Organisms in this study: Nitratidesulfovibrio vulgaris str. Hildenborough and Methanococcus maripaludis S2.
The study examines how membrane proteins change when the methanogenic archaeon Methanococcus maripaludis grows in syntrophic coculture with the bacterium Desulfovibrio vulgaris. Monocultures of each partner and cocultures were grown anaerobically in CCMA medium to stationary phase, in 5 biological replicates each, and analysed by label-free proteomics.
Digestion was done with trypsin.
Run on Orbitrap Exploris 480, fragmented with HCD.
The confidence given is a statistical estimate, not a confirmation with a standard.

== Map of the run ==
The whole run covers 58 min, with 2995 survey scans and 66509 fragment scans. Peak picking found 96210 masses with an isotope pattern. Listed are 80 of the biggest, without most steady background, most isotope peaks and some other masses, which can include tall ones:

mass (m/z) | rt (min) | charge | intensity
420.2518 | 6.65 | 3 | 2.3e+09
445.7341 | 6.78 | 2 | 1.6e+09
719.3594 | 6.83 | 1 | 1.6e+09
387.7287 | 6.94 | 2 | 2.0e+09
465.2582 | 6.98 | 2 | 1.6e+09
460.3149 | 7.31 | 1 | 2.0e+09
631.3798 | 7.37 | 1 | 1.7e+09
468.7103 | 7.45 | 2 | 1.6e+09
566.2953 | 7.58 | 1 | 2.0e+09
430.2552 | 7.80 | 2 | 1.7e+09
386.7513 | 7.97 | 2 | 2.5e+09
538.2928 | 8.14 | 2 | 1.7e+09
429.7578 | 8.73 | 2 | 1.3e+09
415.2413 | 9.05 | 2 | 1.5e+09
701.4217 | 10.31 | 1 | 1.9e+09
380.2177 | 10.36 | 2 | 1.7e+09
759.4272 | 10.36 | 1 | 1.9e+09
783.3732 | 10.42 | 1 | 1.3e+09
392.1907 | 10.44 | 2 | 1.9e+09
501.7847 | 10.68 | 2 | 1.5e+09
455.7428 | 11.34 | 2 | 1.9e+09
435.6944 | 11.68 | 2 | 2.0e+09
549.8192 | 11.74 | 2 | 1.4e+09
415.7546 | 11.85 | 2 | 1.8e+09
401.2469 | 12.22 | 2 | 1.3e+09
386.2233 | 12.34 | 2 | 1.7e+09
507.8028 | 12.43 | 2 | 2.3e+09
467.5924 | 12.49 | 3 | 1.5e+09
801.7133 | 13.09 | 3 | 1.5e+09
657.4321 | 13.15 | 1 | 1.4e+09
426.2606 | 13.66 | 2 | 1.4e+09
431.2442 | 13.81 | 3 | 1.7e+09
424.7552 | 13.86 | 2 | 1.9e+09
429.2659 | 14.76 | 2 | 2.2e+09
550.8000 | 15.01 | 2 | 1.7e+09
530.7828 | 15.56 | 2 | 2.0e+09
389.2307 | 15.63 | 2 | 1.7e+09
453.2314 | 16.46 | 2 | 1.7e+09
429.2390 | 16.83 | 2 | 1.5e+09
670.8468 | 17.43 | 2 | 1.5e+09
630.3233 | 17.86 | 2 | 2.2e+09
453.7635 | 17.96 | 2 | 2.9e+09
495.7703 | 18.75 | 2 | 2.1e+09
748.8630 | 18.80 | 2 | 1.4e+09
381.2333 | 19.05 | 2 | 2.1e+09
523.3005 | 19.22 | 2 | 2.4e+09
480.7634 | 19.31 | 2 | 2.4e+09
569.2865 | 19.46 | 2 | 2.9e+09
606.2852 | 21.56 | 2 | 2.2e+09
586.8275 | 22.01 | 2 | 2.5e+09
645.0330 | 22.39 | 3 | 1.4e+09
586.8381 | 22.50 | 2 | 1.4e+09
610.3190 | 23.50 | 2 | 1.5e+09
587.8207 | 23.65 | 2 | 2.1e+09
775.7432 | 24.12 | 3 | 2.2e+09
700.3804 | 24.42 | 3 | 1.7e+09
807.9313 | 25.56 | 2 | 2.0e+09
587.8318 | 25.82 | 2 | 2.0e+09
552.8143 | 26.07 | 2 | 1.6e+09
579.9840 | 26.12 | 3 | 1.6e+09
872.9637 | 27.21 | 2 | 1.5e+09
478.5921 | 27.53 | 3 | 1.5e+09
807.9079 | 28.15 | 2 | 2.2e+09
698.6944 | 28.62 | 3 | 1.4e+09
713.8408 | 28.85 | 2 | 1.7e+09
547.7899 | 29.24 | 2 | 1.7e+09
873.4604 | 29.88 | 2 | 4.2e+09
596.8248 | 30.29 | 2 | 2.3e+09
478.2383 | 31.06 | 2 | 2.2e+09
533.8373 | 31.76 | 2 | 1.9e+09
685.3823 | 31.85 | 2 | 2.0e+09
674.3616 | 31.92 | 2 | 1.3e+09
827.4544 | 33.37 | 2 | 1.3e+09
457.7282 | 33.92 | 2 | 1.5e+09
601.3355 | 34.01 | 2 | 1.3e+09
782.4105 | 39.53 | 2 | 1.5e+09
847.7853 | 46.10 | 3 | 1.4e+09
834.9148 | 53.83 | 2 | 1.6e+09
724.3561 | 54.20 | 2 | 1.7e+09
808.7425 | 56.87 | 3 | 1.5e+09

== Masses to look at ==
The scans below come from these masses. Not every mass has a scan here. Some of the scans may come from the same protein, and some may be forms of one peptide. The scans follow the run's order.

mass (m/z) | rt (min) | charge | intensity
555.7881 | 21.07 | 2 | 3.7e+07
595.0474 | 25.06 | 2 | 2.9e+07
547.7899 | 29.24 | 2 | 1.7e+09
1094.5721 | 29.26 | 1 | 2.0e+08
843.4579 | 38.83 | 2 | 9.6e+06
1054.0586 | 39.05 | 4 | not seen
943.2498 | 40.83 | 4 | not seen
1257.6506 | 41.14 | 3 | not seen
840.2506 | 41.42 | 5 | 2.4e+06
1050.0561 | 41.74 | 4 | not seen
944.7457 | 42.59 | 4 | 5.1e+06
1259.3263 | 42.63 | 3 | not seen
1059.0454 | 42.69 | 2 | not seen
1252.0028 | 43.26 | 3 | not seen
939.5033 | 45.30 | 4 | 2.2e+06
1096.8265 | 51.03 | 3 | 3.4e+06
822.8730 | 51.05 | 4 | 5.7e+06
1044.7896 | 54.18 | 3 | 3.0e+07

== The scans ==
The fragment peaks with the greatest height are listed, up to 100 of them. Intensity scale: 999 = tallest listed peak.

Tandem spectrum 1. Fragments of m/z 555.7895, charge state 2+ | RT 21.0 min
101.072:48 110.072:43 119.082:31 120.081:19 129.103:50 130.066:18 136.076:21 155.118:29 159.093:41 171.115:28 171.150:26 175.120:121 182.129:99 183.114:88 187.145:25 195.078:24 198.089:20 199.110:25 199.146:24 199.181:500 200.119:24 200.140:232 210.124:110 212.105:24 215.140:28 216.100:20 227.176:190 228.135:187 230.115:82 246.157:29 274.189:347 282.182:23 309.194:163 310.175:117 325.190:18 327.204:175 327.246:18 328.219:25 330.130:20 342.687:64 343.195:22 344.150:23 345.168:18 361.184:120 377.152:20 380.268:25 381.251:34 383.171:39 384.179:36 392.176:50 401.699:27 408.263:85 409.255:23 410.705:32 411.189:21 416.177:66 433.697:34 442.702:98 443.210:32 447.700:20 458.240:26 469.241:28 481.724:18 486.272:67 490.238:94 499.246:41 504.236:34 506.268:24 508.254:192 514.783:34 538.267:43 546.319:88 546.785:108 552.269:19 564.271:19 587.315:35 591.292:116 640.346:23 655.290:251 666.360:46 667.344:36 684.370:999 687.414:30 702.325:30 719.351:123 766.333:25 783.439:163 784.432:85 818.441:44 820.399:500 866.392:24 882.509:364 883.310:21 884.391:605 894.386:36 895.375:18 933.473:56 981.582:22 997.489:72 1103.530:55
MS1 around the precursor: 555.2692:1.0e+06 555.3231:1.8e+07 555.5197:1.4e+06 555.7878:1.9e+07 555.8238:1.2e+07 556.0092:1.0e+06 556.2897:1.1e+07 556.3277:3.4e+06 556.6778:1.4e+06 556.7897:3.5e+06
Sequence: LLTQM[+15.9949]FGER
Probability: 99%
Other possibilities: none in contention
Source protein: Pyruvate:ferredoxin oxidoreductase (poR, Q726T1, Nitratidesulfovibrio vulgaris)
Annotated peaks: Q immonium at 101.072 | F immonium at 120.081 | y1 at 175.120 | a2 at 199.181 | b2 at 227.176 | y3 at 361.184 | internal TQM[+15.9949] at 377.152 | y6-H2O^2 at 383.171 | y6^2 at 392.176 | y7-CH4SO^2 at 410.705 | y7-H2O^2 at 433.697 | y7^2 at 442.702 | y4-H2O at 490.238 | y8^2 at 499.246 | y4 at 508.254 | precursor-H2O^2 at 546.785 | y5-CH4SO at 591.292 | y5 at 655.290 | y6-CH4SO at 719.351 | y7-CH4SO at 820.399 | y7-H2O at 866.392 | y7 at 884.391 | y8 at 997.489
Further peaks fit a co-eluting peptide: QVVVPTPDVR, 2+, precursor 555.32. Ions: b2 at 228.135 | y2 at 274.189 | b3 at 327.204 | y4 at 486.272 | y5 at 587.315 | y6 at 684.370 | y7 at 783.439 | y8 at 882.509 | y9 at 981.582

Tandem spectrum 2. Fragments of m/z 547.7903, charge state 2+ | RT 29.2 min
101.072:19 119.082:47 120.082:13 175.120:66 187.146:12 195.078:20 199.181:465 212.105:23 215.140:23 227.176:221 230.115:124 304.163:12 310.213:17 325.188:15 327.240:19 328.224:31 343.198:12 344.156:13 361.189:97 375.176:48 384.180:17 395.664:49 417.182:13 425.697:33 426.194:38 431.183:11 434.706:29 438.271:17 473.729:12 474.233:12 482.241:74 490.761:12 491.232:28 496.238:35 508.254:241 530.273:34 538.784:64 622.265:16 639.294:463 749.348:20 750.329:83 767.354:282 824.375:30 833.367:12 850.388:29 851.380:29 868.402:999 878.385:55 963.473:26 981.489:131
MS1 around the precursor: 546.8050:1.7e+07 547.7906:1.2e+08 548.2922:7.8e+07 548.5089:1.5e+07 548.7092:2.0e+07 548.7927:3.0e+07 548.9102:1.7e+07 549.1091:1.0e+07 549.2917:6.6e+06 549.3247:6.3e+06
Against scan 1, the neutral mass is about 16.00 Da lighter. The peaks in common include scan 1's b2, y1 and y4. Shifted by that mass, divided by the ion's charge: that scan's y5 to 639.294, y6^2 to 384.180, y7 to 868.402, y7^2 to 434.706, y8 to 981.489.
Sequence: LLTQMFGER
Probability: 99%
Other possibilities: none in contention
Source protein: Pyruvate:ferredoxin oxidoreductase (poR, Q726T1, Nitratidesulfovibrio vulgaris)
Annotated peaks: Q immonium at 101.072 | F immonium at 120.082 | y1 at 175.120 | internal LT-CO at 187.146 | a2 at 199.181 | internal TQ-H2O at 212.105 | internal LT at 215.140 | b2 at 227.176 | internal TQ at 230.115 | y2 at 304.163 | b3-H2O at 310.213 | internal LTQ-H2O at 325.188 | b3 at 328.224 | internal LTQ at 343.198 | y3-NH3 at 344.156 | y6-H2O^2 at 375.176 | y6^2 at 384.180 | y7-H2O^2 at 425.697 | y7-NH3^2 at 426.194 | y7^2 at 434.706 | b4-H2O at 438.271 | y8-H2O^2 at 482.241 | y4-NH3 at 491.232 | y4 at 508.254 | precursor-H2O^2 at 538.784 | y5-NH3 at 622.265 | y5 at 639.294 | y6-H2O at 749.348 | y6-NH3 at 750.329 | y6 at 767.354 | y7-H2O at 850.388 | y7-NH3 at 851.380 | y7 at 868.402 | y8-H2O at 963.473 | y8 at 981.489

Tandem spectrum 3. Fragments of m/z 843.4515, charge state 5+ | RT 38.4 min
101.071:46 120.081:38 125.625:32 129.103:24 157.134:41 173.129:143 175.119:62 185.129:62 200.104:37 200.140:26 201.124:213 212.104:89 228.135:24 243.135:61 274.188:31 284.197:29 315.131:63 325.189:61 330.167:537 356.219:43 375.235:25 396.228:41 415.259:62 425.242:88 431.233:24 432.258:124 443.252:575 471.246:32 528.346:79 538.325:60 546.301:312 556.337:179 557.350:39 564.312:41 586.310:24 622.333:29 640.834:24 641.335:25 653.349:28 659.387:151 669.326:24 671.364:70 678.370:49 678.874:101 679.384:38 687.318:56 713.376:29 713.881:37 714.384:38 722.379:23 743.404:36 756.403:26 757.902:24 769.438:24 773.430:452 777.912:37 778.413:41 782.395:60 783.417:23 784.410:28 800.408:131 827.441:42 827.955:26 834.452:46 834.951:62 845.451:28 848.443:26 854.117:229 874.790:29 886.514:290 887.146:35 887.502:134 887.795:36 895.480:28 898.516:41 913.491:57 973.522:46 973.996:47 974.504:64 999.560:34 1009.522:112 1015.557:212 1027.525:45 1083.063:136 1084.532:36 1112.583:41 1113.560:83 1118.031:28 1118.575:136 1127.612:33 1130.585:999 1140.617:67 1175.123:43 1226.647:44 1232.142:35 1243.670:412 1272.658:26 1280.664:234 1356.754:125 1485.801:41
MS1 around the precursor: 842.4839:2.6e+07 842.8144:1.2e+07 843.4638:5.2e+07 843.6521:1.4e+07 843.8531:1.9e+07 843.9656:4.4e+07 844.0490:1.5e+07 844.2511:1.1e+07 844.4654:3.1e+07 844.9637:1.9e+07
Sequence: ALVM[+15.9949]KPIETQLDAQVPNLAFAEENIAIKDDLMGRDSLK
Probability: 90%
Other possibilities: none in contention
Source protein: Pyruvate:ferredoxin oxidoreductase (poR, Q726T1, Nitratidesulfovibrio vulgaris)
Annotated peaks: Q immonium at 101.071 | F immonium at 120.081 | y1-H2O at 129.103 | a2 at 157.134 | b2 at 185.129 | b3 at 284.197 | b4 at 431.233 | b10^2 at 564.312 | b12^2 at 678.370 | b13^2 at 713.881 | b13^2+i at 714.384 | y19^3 at 722.379 | b14^2 at 777.912 | b14^2+i at 778.413 | b15^2 at 827.441 | y23^3 at 854.117 | y24^3 at 887.146 | b8 at 898.516 | y17^2 at 973.996 | y17^2+i at 974.504 | b9 at 999.560 | y18^2 at 1009.522 | y19^2 at 1083.063 | y20^2 at 1118.575 | b10 at 1127.612 | y21^2 at 1175.123 | y22^2 at 1232.142 | y23^2 at 1280.664
Further peaks fit a co-eluting peptide: SLELIDELNINGTVR, 2+, precursor 843.46. Ions: y1 at 175.119 | b2 at 201.124 | y2 at 274.188 | b3 at 330.167 | y3 at 375.235 | y4 at 432.258 | b4 at 443.252 | y5 at 546.301 | b5 at 556.337 | y6 at 659.387 | b6 at 671.364 | y7 at 773.430 | b7 at 800.408 | y8 at 886.514 | b8 at 913.491 | y9 at 1015.557 | y10 at 1130.585 | b10 at 1140.617 | y11 at 1243.670 | y12 at 1356.754 | y13 at 1485.801

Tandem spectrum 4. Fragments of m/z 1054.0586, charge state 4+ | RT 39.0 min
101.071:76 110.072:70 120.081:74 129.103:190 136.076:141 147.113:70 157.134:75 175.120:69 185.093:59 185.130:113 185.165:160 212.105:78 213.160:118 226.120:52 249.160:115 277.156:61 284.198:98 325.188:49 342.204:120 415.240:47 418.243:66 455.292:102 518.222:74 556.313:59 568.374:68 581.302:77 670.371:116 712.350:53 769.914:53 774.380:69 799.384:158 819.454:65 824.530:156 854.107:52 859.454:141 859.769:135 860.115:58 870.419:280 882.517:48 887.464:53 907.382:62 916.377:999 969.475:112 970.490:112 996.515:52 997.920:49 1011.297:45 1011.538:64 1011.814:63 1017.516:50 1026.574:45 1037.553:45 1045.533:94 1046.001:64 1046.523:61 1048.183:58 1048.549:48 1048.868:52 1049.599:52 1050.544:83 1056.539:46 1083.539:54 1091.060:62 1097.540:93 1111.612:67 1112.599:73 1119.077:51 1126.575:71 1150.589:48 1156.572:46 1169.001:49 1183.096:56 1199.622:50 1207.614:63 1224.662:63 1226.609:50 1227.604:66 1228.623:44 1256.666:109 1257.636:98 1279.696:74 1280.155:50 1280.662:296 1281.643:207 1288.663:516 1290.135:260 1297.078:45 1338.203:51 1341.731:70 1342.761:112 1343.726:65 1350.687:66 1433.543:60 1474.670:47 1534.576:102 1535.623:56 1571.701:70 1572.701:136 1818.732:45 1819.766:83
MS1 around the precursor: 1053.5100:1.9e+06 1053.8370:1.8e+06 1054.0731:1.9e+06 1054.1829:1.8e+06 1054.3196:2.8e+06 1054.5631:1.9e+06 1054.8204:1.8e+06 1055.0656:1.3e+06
Sequence: ALVMKPIETQLDAQVPNLAFAEENIAIKDDLM[+15.9949]GRDSLK
Probability: 90%
Other possibilities: none in contention
Source protein: Pyruvate:ferredoxin oxidoreductase (poR, Q726T1, Nitratidesulfovibrio vulgaris)
Annotated peaks: Q immonium at 101.071 | F immonium at 120.081 | y1-H2O at 129.103 | y1 at 147.113 | a2 at 157.134 | b2 at 185.130 | b3 at 284.198 | internal QVP at 325.188 | b4 at 415.240 | b10^2 at 556.313 | b12^2 at 670.371 | b14^2 at 769.914 | b15^2 at 819.454 | y23^3 at 859.454 | b8 at 882.517 | y18^2 at 1017.516 | y9 at 1050.544 | y19^2 at 1091.060 | b10 at 1111.612 | y20^2 at 1126.575 | y21^2 at 1183.096 | y23-CH4SO^2 at 1256.666 | y23-NH3^2 at 1280.155 | y23^2 at 1288.663 | y24^2 at 1338.203 | y36^3 at 1343.726

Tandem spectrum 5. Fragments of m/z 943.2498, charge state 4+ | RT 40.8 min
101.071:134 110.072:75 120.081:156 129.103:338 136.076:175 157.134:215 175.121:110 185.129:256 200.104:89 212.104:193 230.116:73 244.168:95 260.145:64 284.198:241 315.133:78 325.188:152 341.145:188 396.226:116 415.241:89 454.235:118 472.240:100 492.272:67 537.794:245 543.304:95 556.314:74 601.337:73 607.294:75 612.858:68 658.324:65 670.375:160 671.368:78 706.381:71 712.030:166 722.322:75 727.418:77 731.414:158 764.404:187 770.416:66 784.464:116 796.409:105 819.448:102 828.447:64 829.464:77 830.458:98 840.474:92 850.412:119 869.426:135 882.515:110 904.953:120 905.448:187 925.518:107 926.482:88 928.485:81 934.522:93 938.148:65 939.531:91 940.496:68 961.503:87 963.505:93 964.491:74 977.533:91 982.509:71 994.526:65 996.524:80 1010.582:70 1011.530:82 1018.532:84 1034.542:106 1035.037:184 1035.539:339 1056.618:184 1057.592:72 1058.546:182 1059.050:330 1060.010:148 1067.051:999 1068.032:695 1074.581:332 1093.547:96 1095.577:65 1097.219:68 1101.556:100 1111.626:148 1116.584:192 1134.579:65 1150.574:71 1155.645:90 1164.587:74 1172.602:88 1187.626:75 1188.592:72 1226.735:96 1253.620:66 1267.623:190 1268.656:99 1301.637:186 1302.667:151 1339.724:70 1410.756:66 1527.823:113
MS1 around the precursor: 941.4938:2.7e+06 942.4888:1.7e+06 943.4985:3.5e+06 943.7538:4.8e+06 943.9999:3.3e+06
Relative to scan 4, this peptide measures about 443.24 Da lighter. Shared peaks include that scan's b2, b3, b4, b8, b10, b10^2, b12^2 and b15^2. Shifted by that mass, divided by the ion's charge: that scan's y9 to 607.294 (y5 here), y19^2 to 869.426 (y15^2 here), y20^2 to 904.953 (y16^2 here), y23^2 to 1067.051 (y19^2 here), y24^2 to 1116.584 (y20^2 here).
Sequence: ALVMKPIETQLDAQVPNLAFAEENIAIKDDLM[+15.9949]GR
Probability: 99%
Other possibilities: none in contention
Source protein: Pyruvate:ferredoxin oxidoreductase (poR, Q726T1, Nitratidesulfovibrio vulgaris)
Annotated peaks: Q immonium at 101.071 | F immonium at 120.081 | a2 at 157.134 | y1 at 175.121 | b2 at 185.129 | b3 at 284.198 | internal DAQ at 315.133 | internal QVP at 325.188 | internal AQVP at 396.226 | b4 at 415.241 | internal IETQ at 472.240 | y4 at 492.272 | b10^2 at 556.314 | y5 at 607.294 | b11^2 at 612.858 | y6-CH4SO at 658.324 | b12^2 at 670.375 | y6 at 722.322 | b15^2 at 819.448 | y7 at 850.412 | y15^2 at 869.426 | b8 at 882.515 | y16^2 at 904.953 | y16^2+i at 905.448 | y17^2 at 961.503 | y8 at 963.505 | y18^2 at 1018.532 | y9 at 1034.542 | y19-CH4SO^2 at 1035.037 | y19-CH4SO^2+i at 1035.539 | y19-NH3^2 at 1058.546 | y19-NH3^2+i at 1059.050 | y19^2 at 1067.051 | b10 at 1111.626 | y20^2 at 1116.584 | b12 at 1339.724 | b13 at 1410.756

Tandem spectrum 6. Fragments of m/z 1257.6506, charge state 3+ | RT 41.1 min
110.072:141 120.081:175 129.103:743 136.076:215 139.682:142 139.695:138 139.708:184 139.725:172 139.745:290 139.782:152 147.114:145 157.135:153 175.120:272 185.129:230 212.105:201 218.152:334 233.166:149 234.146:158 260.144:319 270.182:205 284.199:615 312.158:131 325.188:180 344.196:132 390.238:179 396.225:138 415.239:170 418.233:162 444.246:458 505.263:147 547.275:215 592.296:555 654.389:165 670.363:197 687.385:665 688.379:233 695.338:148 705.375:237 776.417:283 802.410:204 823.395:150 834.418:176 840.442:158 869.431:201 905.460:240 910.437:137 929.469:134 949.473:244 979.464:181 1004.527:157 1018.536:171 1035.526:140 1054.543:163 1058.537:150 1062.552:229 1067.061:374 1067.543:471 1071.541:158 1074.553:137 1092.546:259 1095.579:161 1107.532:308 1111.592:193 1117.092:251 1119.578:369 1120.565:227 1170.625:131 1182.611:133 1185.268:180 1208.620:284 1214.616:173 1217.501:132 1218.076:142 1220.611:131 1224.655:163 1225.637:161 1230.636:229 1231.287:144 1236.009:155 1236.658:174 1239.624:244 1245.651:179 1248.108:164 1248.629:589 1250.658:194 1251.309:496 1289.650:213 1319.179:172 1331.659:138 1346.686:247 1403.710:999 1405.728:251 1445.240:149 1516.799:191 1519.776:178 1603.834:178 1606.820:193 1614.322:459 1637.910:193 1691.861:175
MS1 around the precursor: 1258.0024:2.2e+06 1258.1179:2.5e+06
Sequence: no peptide assigned

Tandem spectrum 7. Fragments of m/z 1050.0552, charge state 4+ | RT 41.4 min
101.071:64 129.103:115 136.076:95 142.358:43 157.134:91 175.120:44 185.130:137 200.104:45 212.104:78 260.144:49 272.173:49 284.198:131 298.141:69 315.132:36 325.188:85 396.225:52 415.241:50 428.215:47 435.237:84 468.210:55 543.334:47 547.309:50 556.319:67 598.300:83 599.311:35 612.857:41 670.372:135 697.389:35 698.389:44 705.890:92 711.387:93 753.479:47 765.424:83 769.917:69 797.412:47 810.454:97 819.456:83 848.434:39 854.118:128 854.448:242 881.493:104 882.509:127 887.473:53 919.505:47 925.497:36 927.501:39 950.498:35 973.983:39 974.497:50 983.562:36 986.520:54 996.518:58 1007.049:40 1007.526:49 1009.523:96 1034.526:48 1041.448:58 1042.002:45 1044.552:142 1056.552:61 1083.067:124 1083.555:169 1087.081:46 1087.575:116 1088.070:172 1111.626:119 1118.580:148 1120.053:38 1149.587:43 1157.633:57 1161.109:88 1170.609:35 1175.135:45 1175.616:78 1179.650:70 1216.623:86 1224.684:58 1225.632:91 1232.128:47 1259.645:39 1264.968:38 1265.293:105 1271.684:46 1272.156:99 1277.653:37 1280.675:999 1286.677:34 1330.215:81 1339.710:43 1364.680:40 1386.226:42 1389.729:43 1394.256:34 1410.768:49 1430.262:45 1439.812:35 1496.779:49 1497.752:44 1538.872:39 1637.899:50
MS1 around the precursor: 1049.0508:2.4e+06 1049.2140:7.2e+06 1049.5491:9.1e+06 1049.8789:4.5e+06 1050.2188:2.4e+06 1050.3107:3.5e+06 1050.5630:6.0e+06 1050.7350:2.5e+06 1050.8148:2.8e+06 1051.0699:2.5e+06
Compared with scan 4, the neutral mass is about 16.01 Da lighter. Shared peaks include scan 4's b3, b4, b8, b10, b10^2, b12^2, b14^2 and b15^2. Shifted by that mass, divided by the ion's charge: that scan's y9 to 1034.526, y18^2 to 1009.523, y19^2 to 1083.067, y20^2 to 1118.580, y23^2 to 1280.675.
Sequence: ALVMKPIETQLDAQVPNLAFAEENIAIKDDLMGRDSLK
Probability: 99%
Other possibilities: none in contention
Source protein: Pyruvate:ferredoxin oxidoreductase (poR, Q726T1, Nitratidesulfovibrio vulgaris)
Annotated peaks: Q immonium at 101.071 | y1-H2O at 129.103 | a2 at 157.134 | b2 at 185.130 | internal AQ at 200.104 | internal PN at 212.104 | internal MK at 260.144 | b5^2 at 272.173 | b3 at 284.198 | internal DAQ at 315.132 | internal QVP at 325.188 | internal AQVP at 396.225 | b4 at 415.241 | internal QLDA at 428.215 | b5 at 543.334 | b10-H2O^2 at 547.309 | b10^2 at 556.319 | b11^2 at 612.857 | b12^2 at 670.372 | b13^2 at 705.890 | b7 at 753.479 | b14^2 at 769.917 | b15-H2O^2 at 810.454 | b15^2 at 819.456 | y23^3 at 854.118 | y23^3+i at 854.448 | b8 at 882.509 | y8 at 919.505 | y17^2 at 973.983 | b9 at 983.562 | y18^2 at 1009.523 | y9 at 1034.526 | y19^2 at 1083.067 | b10 at 1111.626 | y20^2 at 1118.580 | b11 at 1224.684 | y22^2 at 1232.128 | y11-H2O at 1259.645 | y23-NH3^2 at 1272.156 | y11 at 1277.653 | y23^2 at 1280.675 | y24^2 at 1330.215 | b12 at 1339.710 | b13 at 1410.768 | b15 at 1637.899

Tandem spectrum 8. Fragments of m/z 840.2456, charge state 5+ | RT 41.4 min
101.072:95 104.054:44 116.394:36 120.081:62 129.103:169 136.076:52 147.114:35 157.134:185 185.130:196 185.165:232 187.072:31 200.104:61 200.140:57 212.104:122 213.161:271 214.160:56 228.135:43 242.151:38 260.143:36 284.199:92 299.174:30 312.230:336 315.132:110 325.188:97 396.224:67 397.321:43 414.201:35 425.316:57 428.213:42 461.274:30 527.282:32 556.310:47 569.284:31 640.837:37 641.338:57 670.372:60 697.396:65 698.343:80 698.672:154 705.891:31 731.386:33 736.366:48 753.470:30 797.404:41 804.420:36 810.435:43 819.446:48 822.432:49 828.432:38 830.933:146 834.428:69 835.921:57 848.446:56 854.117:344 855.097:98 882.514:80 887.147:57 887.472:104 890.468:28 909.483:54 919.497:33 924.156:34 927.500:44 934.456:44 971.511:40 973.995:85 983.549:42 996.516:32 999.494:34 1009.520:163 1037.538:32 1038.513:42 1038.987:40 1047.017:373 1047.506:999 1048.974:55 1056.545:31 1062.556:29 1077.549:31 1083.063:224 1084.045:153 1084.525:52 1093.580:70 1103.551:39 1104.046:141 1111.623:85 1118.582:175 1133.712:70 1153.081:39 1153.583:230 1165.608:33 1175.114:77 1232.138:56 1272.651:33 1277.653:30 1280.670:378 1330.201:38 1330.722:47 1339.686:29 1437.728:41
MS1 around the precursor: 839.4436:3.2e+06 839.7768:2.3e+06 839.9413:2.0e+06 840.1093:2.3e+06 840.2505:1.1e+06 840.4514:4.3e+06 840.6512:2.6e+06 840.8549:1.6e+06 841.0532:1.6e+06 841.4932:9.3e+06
The same neutral mass as scan 7, at another charge and at about the same time. The peaks in common include that scan's y17^2, y18^2, y19^2, y20^2, y22^2, y23^2, y23^3 and y24^2.
Sequence: ALVMKPIETQLDAQVPNLAFAEENIAIKDDLMGRDSLK
Probability: 99%
Other possibilities: none in contention
Source protein: Pyruvate:ferredoxin oxidoreductase (poR, Q726T1, Nitratidesulfovibrio vulgaris)
Annotated peaks: Q immonium at 101.072 | M immonium at 104.054 | F immonium at 120.081 | y1-H2O at 129.103 | y1 at 147.114 | a2 at 157.134 | b2 at 185.130 | b3 at 284.199 | internal AQV at 299.174 | internal DAQ at 315.132 | internal QVP at 325.188 | internal AQVP at 396.224 | internal DAQV at 414.201 | internal QLDA at 428.213 | b10^2 at 556.310 | b12^2 at 670.372 | b13^2 at 705.891 | y13^2 at 731.386 | b7 at 753.470 | b15-H2O^2 at 810.435 | b15^2 at 819.446 | y23^3 at 854.117 | b8 at 882.514 | y24^3 at 887.147 | y16^2 at 909.483 | y8 at 919.497 | y17^2 at 973.995 | b9 at 983.549 | y18^2 at 1009.520 | y19^2 at 1083.063 | b30^3 at 1093.580 | b10 at 1111.623 | y20^2 at 1118.582 | y21^2 at 1175.114 | y22^2 at 1232.138 | y11 at 1277.653 | y23^2 at 1280.670 | y24^2 at 1330.201

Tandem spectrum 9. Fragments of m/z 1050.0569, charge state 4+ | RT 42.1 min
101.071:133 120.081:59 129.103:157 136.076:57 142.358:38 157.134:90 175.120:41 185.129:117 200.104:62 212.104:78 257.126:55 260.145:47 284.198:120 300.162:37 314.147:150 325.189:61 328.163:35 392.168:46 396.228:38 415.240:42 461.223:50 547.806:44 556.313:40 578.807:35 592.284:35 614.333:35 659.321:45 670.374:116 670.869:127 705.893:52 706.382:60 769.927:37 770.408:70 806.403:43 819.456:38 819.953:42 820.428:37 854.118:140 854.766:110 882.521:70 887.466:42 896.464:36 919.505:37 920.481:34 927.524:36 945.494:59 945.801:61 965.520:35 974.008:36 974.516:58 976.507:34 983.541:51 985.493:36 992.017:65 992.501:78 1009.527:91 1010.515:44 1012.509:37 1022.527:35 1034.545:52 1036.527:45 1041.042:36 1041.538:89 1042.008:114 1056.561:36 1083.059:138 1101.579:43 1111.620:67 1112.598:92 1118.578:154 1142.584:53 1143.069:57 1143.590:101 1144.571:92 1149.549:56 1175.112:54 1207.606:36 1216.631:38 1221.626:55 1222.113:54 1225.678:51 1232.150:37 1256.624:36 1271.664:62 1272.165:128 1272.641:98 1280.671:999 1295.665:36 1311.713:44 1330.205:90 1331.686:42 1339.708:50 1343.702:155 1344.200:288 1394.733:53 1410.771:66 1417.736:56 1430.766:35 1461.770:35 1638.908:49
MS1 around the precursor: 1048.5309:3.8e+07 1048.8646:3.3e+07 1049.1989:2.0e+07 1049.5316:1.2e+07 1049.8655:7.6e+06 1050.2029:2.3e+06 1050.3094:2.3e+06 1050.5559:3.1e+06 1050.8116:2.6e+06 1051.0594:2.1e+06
Same precursor as scan 7. The peaks in common include scan 7's y9, y18^2, y19^2, y20^2, y22^2, y23^2, y23^3 and y24^2.
Sequence: ALVMKPIETQLDAQVPNLAFAEENIAIKDDLMGRDSLK
Probability: 99%
Other possibilities: none in contention
Source protein: Pyruvate:ferredoxin oxidoreductase (poR, Q726T1, Nitratidesulfovibrio vulgaris)
Annotated peaks: Q immonium at 101.071 | F immonium at 120.081 | y1-H2O at 129.103 | a2 at 157.134 | b2 at 185.129 | internal AQ at 200.104 | internal PN at 212.104 | internal MK at 260.145 | b3 at 284.198 | internal QVP at 325.189 | internal AQVP at 396.228 | b4 at 415.240 | b10-NH3^2 at 547.806 | b10^2 at 556.313 | internal PNLAFA at 614.333 | b12^2 at 670.374 | b13^2 at 705.893 | b14^2 at 769.927 | y7 at 806.403 | b15^2 at 819.456 | b15^2+i at 819.953 | y23^3 at 854.118 | b8 at 882.521 | y8 at 919.505 | y17^2 at 974.008 | y17^2+i at 974.516 | b9 at 983.541 | y18^2 at 1009.527 | y9 at 1034.545 | y19^2 at 1083.059 | b10 at 1111.620 | y20^2 at 1118.578 | y10 at 1149.549 | y21^2 at 1175.112 | y22^2 at 1232.150 | y23-H2O^2 at 1271.664 | y23-NH3^2 at 1272.165 | y23^2 at 1280.671 | y24^2 at 1330.205 | b12 at 1339.708 | b13 at 1410.771 | y13 at 1461.770

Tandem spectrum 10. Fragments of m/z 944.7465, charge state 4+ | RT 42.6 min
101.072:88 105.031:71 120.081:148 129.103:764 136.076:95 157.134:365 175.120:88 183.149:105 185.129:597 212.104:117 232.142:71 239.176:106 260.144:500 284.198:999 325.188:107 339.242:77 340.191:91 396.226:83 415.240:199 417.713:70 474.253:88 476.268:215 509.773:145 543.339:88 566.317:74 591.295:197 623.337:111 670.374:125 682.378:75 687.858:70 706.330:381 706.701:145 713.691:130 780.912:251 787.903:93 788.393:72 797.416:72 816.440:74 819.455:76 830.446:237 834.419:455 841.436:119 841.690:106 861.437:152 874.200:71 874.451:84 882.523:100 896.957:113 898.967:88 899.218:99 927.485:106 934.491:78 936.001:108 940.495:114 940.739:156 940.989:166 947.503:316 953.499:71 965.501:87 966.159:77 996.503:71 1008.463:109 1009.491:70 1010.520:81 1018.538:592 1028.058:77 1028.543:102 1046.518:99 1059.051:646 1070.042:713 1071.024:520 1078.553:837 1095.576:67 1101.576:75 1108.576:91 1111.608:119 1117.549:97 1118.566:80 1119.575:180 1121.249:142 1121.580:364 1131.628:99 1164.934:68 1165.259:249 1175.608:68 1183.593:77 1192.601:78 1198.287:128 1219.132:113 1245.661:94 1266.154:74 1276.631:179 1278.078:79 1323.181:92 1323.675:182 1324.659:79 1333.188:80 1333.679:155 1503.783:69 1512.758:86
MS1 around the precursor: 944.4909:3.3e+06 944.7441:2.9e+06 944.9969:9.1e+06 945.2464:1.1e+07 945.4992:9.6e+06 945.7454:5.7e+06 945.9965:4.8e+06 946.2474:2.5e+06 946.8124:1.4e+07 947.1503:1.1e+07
Sequence: no peptide assigned

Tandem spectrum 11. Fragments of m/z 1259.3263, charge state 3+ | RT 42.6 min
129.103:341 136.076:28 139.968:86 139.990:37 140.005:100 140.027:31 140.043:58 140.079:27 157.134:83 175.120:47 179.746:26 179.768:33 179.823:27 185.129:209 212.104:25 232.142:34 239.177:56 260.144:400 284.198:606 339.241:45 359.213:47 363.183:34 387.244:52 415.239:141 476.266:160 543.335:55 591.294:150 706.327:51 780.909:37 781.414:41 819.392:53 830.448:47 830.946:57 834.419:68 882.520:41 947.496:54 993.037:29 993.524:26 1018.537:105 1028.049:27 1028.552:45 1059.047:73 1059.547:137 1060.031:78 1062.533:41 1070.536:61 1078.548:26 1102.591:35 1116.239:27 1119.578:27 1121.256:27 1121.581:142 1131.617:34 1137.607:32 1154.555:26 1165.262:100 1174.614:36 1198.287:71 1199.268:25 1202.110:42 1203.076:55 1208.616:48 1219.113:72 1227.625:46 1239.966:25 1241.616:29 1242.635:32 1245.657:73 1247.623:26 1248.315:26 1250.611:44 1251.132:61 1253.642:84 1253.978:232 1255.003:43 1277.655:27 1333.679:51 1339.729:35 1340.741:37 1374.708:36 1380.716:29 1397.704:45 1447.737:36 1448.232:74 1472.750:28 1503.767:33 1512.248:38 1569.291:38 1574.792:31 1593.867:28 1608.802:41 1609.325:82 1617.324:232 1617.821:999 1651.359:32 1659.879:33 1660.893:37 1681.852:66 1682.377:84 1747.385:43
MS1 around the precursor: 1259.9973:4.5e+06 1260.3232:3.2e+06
Sequence: unknown

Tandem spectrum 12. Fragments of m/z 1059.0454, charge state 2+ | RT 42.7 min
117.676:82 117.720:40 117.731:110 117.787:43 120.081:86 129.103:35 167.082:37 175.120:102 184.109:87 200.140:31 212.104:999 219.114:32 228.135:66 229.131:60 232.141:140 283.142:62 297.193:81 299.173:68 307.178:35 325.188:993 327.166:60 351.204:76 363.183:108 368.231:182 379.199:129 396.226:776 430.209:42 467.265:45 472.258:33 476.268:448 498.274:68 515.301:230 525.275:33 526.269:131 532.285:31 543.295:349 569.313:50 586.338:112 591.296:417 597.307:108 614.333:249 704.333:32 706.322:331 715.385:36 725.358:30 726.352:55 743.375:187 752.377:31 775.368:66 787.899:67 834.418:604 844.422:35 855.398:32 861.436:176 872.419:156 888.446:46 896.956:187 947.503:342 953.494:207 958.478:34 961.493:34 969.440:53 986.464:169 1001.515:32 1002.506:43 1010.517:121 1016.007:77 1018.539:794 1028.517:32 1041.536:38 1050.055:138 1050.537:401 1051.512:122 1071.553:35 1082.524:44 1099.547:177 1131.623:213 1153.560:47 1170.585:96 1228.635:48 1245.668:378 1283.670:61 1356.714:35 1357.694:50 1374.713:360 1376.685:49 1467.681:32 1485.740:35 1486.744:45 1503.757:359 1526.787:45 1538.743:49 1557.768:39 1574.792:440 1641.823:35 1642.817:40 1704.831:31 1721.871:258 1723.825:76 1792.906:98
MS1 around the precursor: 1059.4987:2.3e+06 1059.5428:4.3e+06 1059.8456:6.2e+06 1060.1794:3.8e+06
Sequence: PNLAFAEENIAIKDDLMGR
Probability: 99%
Other possibilities: none in contention
Source protein: Pyruvate:ferredoxin oxidoreductase (poR, Q726T1, Nitratidesulfovibrio vulgaris)
Annotated peaks: F immonium at 120.081 | y1 at 175.120 | a2 at 184.109 | internal NL-CO at 200.140 | b2 at 212.104 | internal AF at 219.114 | internal NL at 228.135 | y2 at 232.141 | a3 at 297.193 | internal NLA at 299.173 | b3-H2O at 307.178 | b3 at 325.188 | y3 at 363.183 | a4 at 368.231 | b4-NH3 at 379.199 | b4 at 396.226 | y4 at 476.268 | a5 at 515.301 | b5-NH3 at 526.269 | b5 at 543.295 | a6 at 586.338 | y5 at 591.296 | b6-NH3 at 597.307 | b6 at 614.333 | y6 at 706.322 | a7 at 715.385 | b7-NH3 at 726.352 | b7 at 743.375 | y13^2 at 752.377 | y14^2 at 787.899 | y7 at 834.418 | a8 at 844.422 | b8-NH3 at 855.398 | y15^2 at 861.436 | b8 at 872.419 | y16-NH3^2 at 888.446 | y16^2 at 896.956 | y8 at 947.503 | y17^2 at 953.494 | b9-NH3 at 969.440 | b9 at 986.464 | y9-NH3 at 1001.515 | y18^2 at 1010.517 | y9 at 1018.539 | precursor-NH3^2 at 1050.537 | a10 at 1071.553 | b10-NH3 at 1082.524 | b10 at 1099.547 | y10 at 1131.623 | b11-NH3 at 1153.560 | b11 at 1170.585 | y11-NH3 at 1228.635 | y11 at 1245.668 | b12 at 1283.670 | y12-NH3 at 1357.694 | y12 at 1374.713 | y13-H2O at 1485.740 | y13-H2O+i at 1486.744 | y13 at 1503.757 | b14 at 1526.787 | y14-NH3 at 1557.768 | y14 at 1574.792 | b15 at 1641.823 | b15+i at 1642.817 | y15-NH3 at 1704.831 | y15 at 1721.871 | y16 at 1792.906

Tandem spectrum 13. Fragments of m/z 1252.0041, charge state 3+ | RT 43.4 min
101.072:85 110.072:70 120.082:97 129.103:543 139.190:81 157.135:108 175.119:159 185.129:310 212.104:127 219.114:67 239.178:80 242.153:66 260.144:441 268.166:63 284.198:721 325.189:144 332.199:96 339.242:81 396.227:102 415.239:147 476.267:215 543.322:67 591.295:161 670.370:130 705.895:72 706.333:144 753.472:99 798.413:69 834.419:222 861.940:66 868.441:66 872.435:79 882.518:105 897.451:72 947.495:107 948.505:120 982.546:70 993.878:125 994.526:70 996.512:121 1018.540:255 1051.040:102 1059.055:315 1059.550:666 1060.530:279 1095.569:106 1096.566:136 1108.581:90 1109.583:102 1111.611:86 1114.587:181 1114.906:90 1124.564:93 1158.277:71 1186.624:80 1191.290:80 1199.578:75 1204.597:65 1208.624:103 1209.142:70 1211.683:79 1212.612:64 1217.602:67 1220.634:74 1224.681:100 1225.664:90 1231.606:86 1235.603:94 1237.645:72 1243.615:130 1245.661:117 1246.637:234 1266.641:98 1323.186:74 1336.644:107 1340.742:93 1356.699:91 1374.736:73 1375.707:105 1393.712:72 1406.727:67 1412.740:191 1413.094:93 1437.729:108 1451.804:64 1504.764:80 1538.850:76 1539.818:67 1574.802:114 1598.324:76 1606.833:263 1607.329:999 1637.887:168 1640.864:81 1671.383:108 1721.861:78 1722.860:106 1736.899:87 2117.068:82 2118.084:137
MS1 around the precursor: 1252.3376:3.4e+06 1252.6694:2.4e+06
Compared with scan 5, the neutral mass is about 15.98 Da lighter. The peaks in common include that scan's b2, b3, b4, b8, b10, b12^2 and y1. Moved by the same mass, divided by the ion's charge: scan 5's y6 to 706.333, y7 to 834.419, y9 to 1018.540, y19^2 to 1059.055, y20^2 to 1108.581.
Sequence: ALVMKPIETQLDAQVPNLAFAEENIAIKDDLMGR
Probability: 99%
Other possibilities: none in contention
Source protein: Pyruvate:ferredoxin oxidoreductase (poR, Q726T1, Nitratidesulfovibrio vulgaris)
Annotated peaks: Q immonium at 101.072 | F immonium at 120.082 | a2 at 157.135 | y1 at 175.119 | b2 at 185.129 | b3 at 284.198 | internal QVP at 325.189 | internal LAF at 332.199 | internal KPI at 339.242 | internal AQVP at 396.227 | b4 at 415.239 | y4 at 476.267 | y5 at 591.295 | b12^2 at 670.370 | b13^2 at 705.895 | y6 at 706.333 | b7 at 753.472 | y7 at 834.419 | b8 at 882.518 | y8 at 947.495 | y8+i at 948.505 | y9 at 1018.540 | y19^2 at 1059.055 | y19^2+i at 1059.550 | y20^2 at 1108.581 | b10 at 1111.611 | y10-NH3 at 1114.587 | y11 at 1245.661 | b23-NH3^2 at 1246.637 | y12-H2O at 1356.699 | b14 at 1538.850 | y14 at 1574.802 | b15 at 1637.887 | y15 at 1721.861 | y15+i at 1722.860 | y19 at 2117.068 | y19+i at 2118.084

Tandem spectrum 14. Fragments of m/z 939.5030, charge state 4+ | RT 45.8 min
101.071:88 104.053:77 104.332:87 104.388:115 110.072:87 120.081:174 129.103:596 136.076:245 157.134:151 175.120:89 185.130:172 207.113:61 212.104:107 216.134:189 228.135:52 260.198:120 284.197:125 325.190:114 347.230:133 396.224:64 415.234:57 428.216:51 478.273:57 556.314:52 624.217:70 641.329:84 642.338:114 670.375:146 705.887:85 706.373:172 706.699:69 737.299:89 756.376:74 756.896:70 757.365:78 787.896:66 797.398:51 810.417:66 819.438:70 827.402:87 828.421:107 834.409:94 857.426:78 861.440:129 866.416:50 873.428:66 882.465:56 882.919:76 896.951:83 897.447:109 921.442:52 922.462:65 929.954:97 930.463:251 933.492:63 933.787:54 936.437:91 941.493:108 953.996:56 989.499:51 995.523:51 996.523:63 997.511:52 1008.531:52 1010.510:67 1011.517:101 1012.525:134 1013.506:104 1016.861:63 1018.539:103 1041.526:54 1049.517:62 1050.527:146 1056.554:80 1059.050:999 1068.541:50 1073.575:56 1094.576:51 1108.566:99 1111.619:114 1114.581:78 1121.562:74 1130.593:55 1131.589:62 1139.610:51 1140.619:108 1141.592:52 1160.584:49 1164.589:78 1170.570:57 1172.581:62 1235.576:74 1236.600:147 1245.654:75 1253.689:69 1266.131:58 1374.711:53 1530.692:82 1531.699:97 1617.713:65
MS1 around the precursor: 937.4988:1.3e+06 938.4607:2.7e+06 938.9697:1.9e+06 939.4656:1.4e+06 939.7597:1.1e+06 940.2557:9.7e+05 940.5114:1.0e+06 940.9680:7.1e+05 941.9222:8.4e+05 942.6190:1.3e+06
Sequence: ALVMKPIETQLDAQVPNLAFAEENIAIKDDLMGR picked at isotope +1
Probability: 85%
Other possibilities: none in contention
Source protein: Pyruvate:ferredoxin oxidoreductase (poR, Q726T1, Nitratidesulfovibrio vulgaris)
Annotated peaks: Q immonium at 101.071 | M immonium at 104.053 | F immonium at 120.081 | a2 at 157.134 | y1 at 175.120 | b2 at 185.130 | b3 at 284.197 | internal QVP at 325.190 | internal AQVP at 396.224 | b4 at 415.234 | internal QLDA at 428.216 | b10^2 at 556.314 | b12^2 at 670.375 | b13^2 at 705.887 | y19^3 at 706.373 | y14^2 at 787.896 | b15^2 at 819.438 | y7 at 834.409 | y15^2 at 861.440 | y16^2 at 896.951 | y16^2+i at 897.447 | y8-NH3 at 930.463 | b19-NH3^2 at 1008.531 | y18^2 at 1010.510 | y9 at 1018.539 | y19-NH3^2 at 1050.527 | y19^2 at 1059.050 | b10-NH3 at 1094.576 | y20^2 at 1108.566 | b10 at 1111.619 | y10-NH3 at 1114.581 | y21^2 at 1172.581 | y11 at 1245.654 | y12 at 1374.711

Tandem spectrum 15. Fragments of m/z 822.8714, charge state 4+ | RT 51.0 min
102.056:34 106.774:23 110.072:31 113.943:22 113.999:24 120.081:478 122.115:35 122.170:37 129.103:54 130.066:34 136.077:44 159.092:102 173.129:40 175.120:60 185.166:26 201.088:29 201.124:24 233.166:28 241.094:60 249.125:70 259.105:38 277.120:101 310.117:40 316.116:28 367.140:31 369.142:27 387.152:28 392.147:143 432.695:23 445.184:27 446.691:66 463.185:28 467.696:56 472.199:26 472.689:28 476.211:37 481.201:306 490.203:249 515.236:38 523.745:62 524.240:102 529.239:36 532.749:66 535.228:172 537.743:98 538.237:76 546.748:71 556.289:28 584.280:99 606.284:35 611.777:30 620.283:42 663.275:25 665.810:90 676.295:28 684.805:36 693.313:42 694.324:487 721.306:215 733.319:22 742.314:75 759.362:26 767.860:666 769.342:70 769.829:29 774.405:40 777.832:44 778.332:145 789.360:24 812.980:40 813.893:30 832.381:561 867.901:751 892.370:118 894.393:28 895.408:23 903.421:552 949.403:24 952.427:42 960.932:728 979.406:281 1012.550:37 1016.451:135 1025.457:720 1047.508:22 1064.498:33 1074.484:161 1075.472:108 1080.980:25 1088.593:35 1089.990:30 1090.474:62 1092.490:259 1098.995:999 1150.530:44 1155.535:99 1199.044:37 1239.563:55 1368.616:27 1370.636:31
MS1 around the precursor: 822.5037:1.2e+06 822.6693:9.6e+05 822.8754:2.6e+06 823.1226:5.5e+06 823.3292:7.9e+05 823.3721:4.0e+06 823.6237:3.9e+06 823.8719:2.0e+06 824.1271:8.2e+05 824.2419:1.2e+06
Sequence: DGHGPAWGNSLFEDAAEFGYGMGMAFNQRR
Probability: 99%
Other possibilities: none in contention
Source protein: Pyruvate:ferredoxin oxidoreductase (poR, Q726T1, Nitratidesulfovibrio vulgaris)
Annotated peaks: E immonium at 102.056 | H immonium at 110.072 | F immonium at 120.081 | Y immonium at 136.077 | W immonium at 159.092 | internal SL-CO at 173.129 | y1 at 175.120 | internal AE at 201.088 | internal SL at 201.124 | internal GNS-H2O at 241.094 | internal FE-CO at 249.125 | internal GNS at 259.105 | internal FE at 277.120 | b3 at 310.117 | internal EDA at 316.116 | b4 at 367.140 | internal EDAA at 387.152 | internal FED at 392.147 | internal WGNS at 445.184 | b9^2 at 446.691 | internal FEDA at 463.185 | b10-H2O^2 at 481.201 | b10^2 at 490.203 | b6 at 535.228 | b11-H2O^2 at 537.743 | b11-NH3^2 at 538.237 | b11^2 at 546.748 | y4-NH3 at 556.289 | y10^2 at 584.280 | b12-NH3^2 at 611.777 | b12^2 at 620.283 | y11^2 at 665.810 | b13-NH3^2 at 676.295 | b13^2 at 684.805 | a7 at 693.313 | y12^2 at 694.324 | b7 at 721.306 | b14-H2O^2 at 733.319 | b14^2 at 742.314 | y13^2 at 767.860 | y6-NH3 at 774.405 | b15^2 at 777.832 | b8 at 778.332 | y14^2 at 832.381 | y15^2 at 867.901 | b9 at 892.370 | y16^2 at 903.421 | y17-NH3^2 at 952.427 | y17^2 at 960.932 | b10 at 979.406 | y18-H2O^2 at 1016.451 | y18^2 at 1025.457 | a11 at 1064.498 | b11-H2O at 1074.484 | b11-NH3 at 1075.472 | y19-H2O^2 at 1089.990 | y19-NH3^2 at 1090.474 | b11 at 1092.490 | y19^2 at 1098.995 | y10-NH3 at 1150.530 | y20^2 at 1155.535 | y21^2 at 1199.044 | b12 at 1239.563 | b13 at 1368.616 | y12-NH3 at 1370.636

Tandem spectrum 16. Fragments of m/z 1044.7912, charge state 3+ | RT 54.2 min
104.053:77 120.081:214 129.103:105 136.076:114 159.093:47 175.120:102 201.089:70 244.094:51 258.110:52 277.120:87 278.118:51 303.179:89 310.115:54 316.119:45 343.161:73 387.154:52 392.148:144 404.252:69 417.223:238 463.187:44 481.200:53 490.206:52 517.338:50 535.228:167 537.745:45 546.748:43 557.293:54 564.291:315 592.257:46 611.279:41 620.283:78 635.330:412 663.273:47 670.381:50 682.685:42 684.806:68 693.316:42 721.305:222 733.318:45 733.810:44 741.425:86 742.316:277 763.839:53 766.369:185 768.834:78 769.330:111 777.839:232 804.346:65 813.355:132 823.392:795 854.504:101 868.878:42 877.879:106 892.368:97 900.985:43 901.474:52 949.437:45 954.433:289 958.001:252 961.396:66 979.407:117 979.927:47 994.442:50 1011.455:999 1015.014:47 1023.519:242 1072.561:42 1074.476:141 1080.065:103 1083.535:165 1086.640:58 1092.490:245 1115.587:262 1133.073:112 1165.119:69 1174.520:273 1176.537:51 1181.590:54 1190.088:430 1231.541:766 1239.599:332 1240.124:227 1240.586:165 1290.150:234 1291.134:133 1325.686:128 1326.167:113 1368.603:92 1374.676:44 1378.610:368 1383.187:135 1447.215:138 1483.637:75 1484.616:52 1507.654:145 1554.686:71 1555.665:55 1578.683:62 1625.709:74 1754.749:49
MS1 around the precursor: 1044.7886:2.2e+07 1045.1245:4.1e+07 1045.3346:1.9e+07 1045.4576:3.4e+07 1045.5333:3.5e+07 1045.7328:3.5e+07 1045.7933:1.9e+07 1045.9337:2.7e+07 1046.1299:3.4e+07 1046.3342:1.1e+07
Relative to scan 15, this peptide measures about 156.10 Da lighter. The peaks in common include scan 15's b11, b11^2, b12^2, b13, b13^2, b14^2, b15^2 and y1.
Sequence: DGHGPAWGNSLFEDAAEFGYGMGMAFNQR
Probability: 99%
Other possibilities: none in contention
Source protein: Pyruvate:ferredoxin oxidoreductase (poR, Q726T1, Nitratidesulfovibrio vulgaris)
Annotated peaks: M immonium at 104.053 | F immonium at 120.081 | Y immonium at 136.076 | W immonium at 159.093 | y1 at 175.120 | internal AE at 201.089 | internal DAA at 258.110 | internal FE at 277.120 | y2 at 303.179 | b3 at 310.115 | internal EDAA at 387.154 | internal FED at 392.148 | y3 at 417.223 | internal FEDA at 463.187 | b10-H2O^2 at 481.200 | b10^2 at 490.206 | b6 at 535.228 | b11-H2O^2 at 537.745 | b11^2 at 546.748 | y4 at 564.291 | b12-H2O^2 at 611.279 | b12^2 at 620.283 | y5 at 635.330 | b13^2 at 684.806 | a7 at 693.316 | b7 at 721.305 | b14-H2O^2 at 733.318 | b14-NH3^2 at 733.810 | b14^2 at 742.316 | y6 at 766.369 | b15-H2O^2 at 768.834 | b15-NH3^2 at 769.330 | b15^2 at 777.839 | b16-H2O^2 at 804.346 | b16^2 at 813.355 | y7 at 823.392 | b17-H2O^2 at 868.878 | b17^2 at 877.879 | b9 at 892.368 | y8 at 954.433 | b10-H2O at 961.396 | b10 at 979.407 | b19^2 at 979.927 | y9 at 1011.455 | b11-H2O at 1074.476 | b11 at 1092.490 | y10 at 1174.520 | y11 at 1231.541 | b13 at 1368.603 | y12 at 1378.610 | b14 at 1483.637 | y13 at 1507.654 | y14 at 1578.683 | b16 at 1625.709 | b17 at 1754.749

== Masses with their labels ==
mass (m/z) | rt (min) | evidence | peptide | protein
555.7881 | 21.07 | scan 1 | LLTQM[+15.9949]FGER | poR
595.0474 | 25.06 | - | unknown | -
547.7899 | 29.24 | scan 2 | LLTQMFGER | poR
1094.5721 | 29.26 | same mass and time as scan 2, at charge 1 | LLTQMFGER | poR
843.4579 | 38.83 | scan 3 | ALVM[+15.9949]KPIETQLDAQVPNLAFAEENIAIKDDLMGRDSLK | poR
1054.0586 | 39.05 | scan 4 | ALVMKPIETQLDAQVPNLAFAEENIAIKDDLM[+15.9949]GRDSLK | poR
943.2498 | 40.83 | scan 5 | ALVMKPIETQLDAQVPNLAFAEENIAIKDDLM[+15.9949]GR | poR
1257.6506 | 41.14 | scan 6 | unknown | -
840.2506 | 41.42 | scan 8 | ALVMKPIETQLDAQVPNLAFAEENIAIKDDLMGRDSLK | poR
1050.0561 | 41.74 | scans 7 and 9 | ALVMKPIETQLDAQVPNLAFAEENIAIKDDLMGRDSLK | poR
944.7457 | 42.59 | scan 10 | unknown | -
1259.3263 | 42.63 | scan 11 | unknown | -
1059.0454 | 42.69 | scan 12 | PNLAFAEENIAIKDDLMGR | poR
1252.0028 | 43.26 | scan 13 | ALVMKPIETQLDAQVPNLAFAEENIAIKDDLMGR | poR
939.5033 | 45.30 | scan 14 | ALVMKPIETQLDAQVPNLAFAEENIAIKDDLMGR picked at isotope +1 | poR
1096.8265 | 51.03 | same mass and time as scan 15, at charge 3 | DGHGPAWGNSLFEDAAEFGYGMGMAFNQRR | poR
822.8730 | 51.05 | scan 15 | DGHGPAWGNSLFEDAAEFGYGMGMAFNQRR | poR
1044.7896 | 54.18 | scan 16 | DGHGPAWGNSLFEDAAEFGYGMGMAFNQR | poR

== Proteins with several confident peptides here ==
- Scans 1, 2, 3, 4, 5, 7, 8, 9, 12, 13, 14, 15 and 16: 6 peptides of Pyruvate:ferredoxin oxidoreductase (poR, Q726T1, Nitratidesulfovibrio vulgaris). These scans cover residues 760-797, 823-831 and 858-887 of its 1215 residues.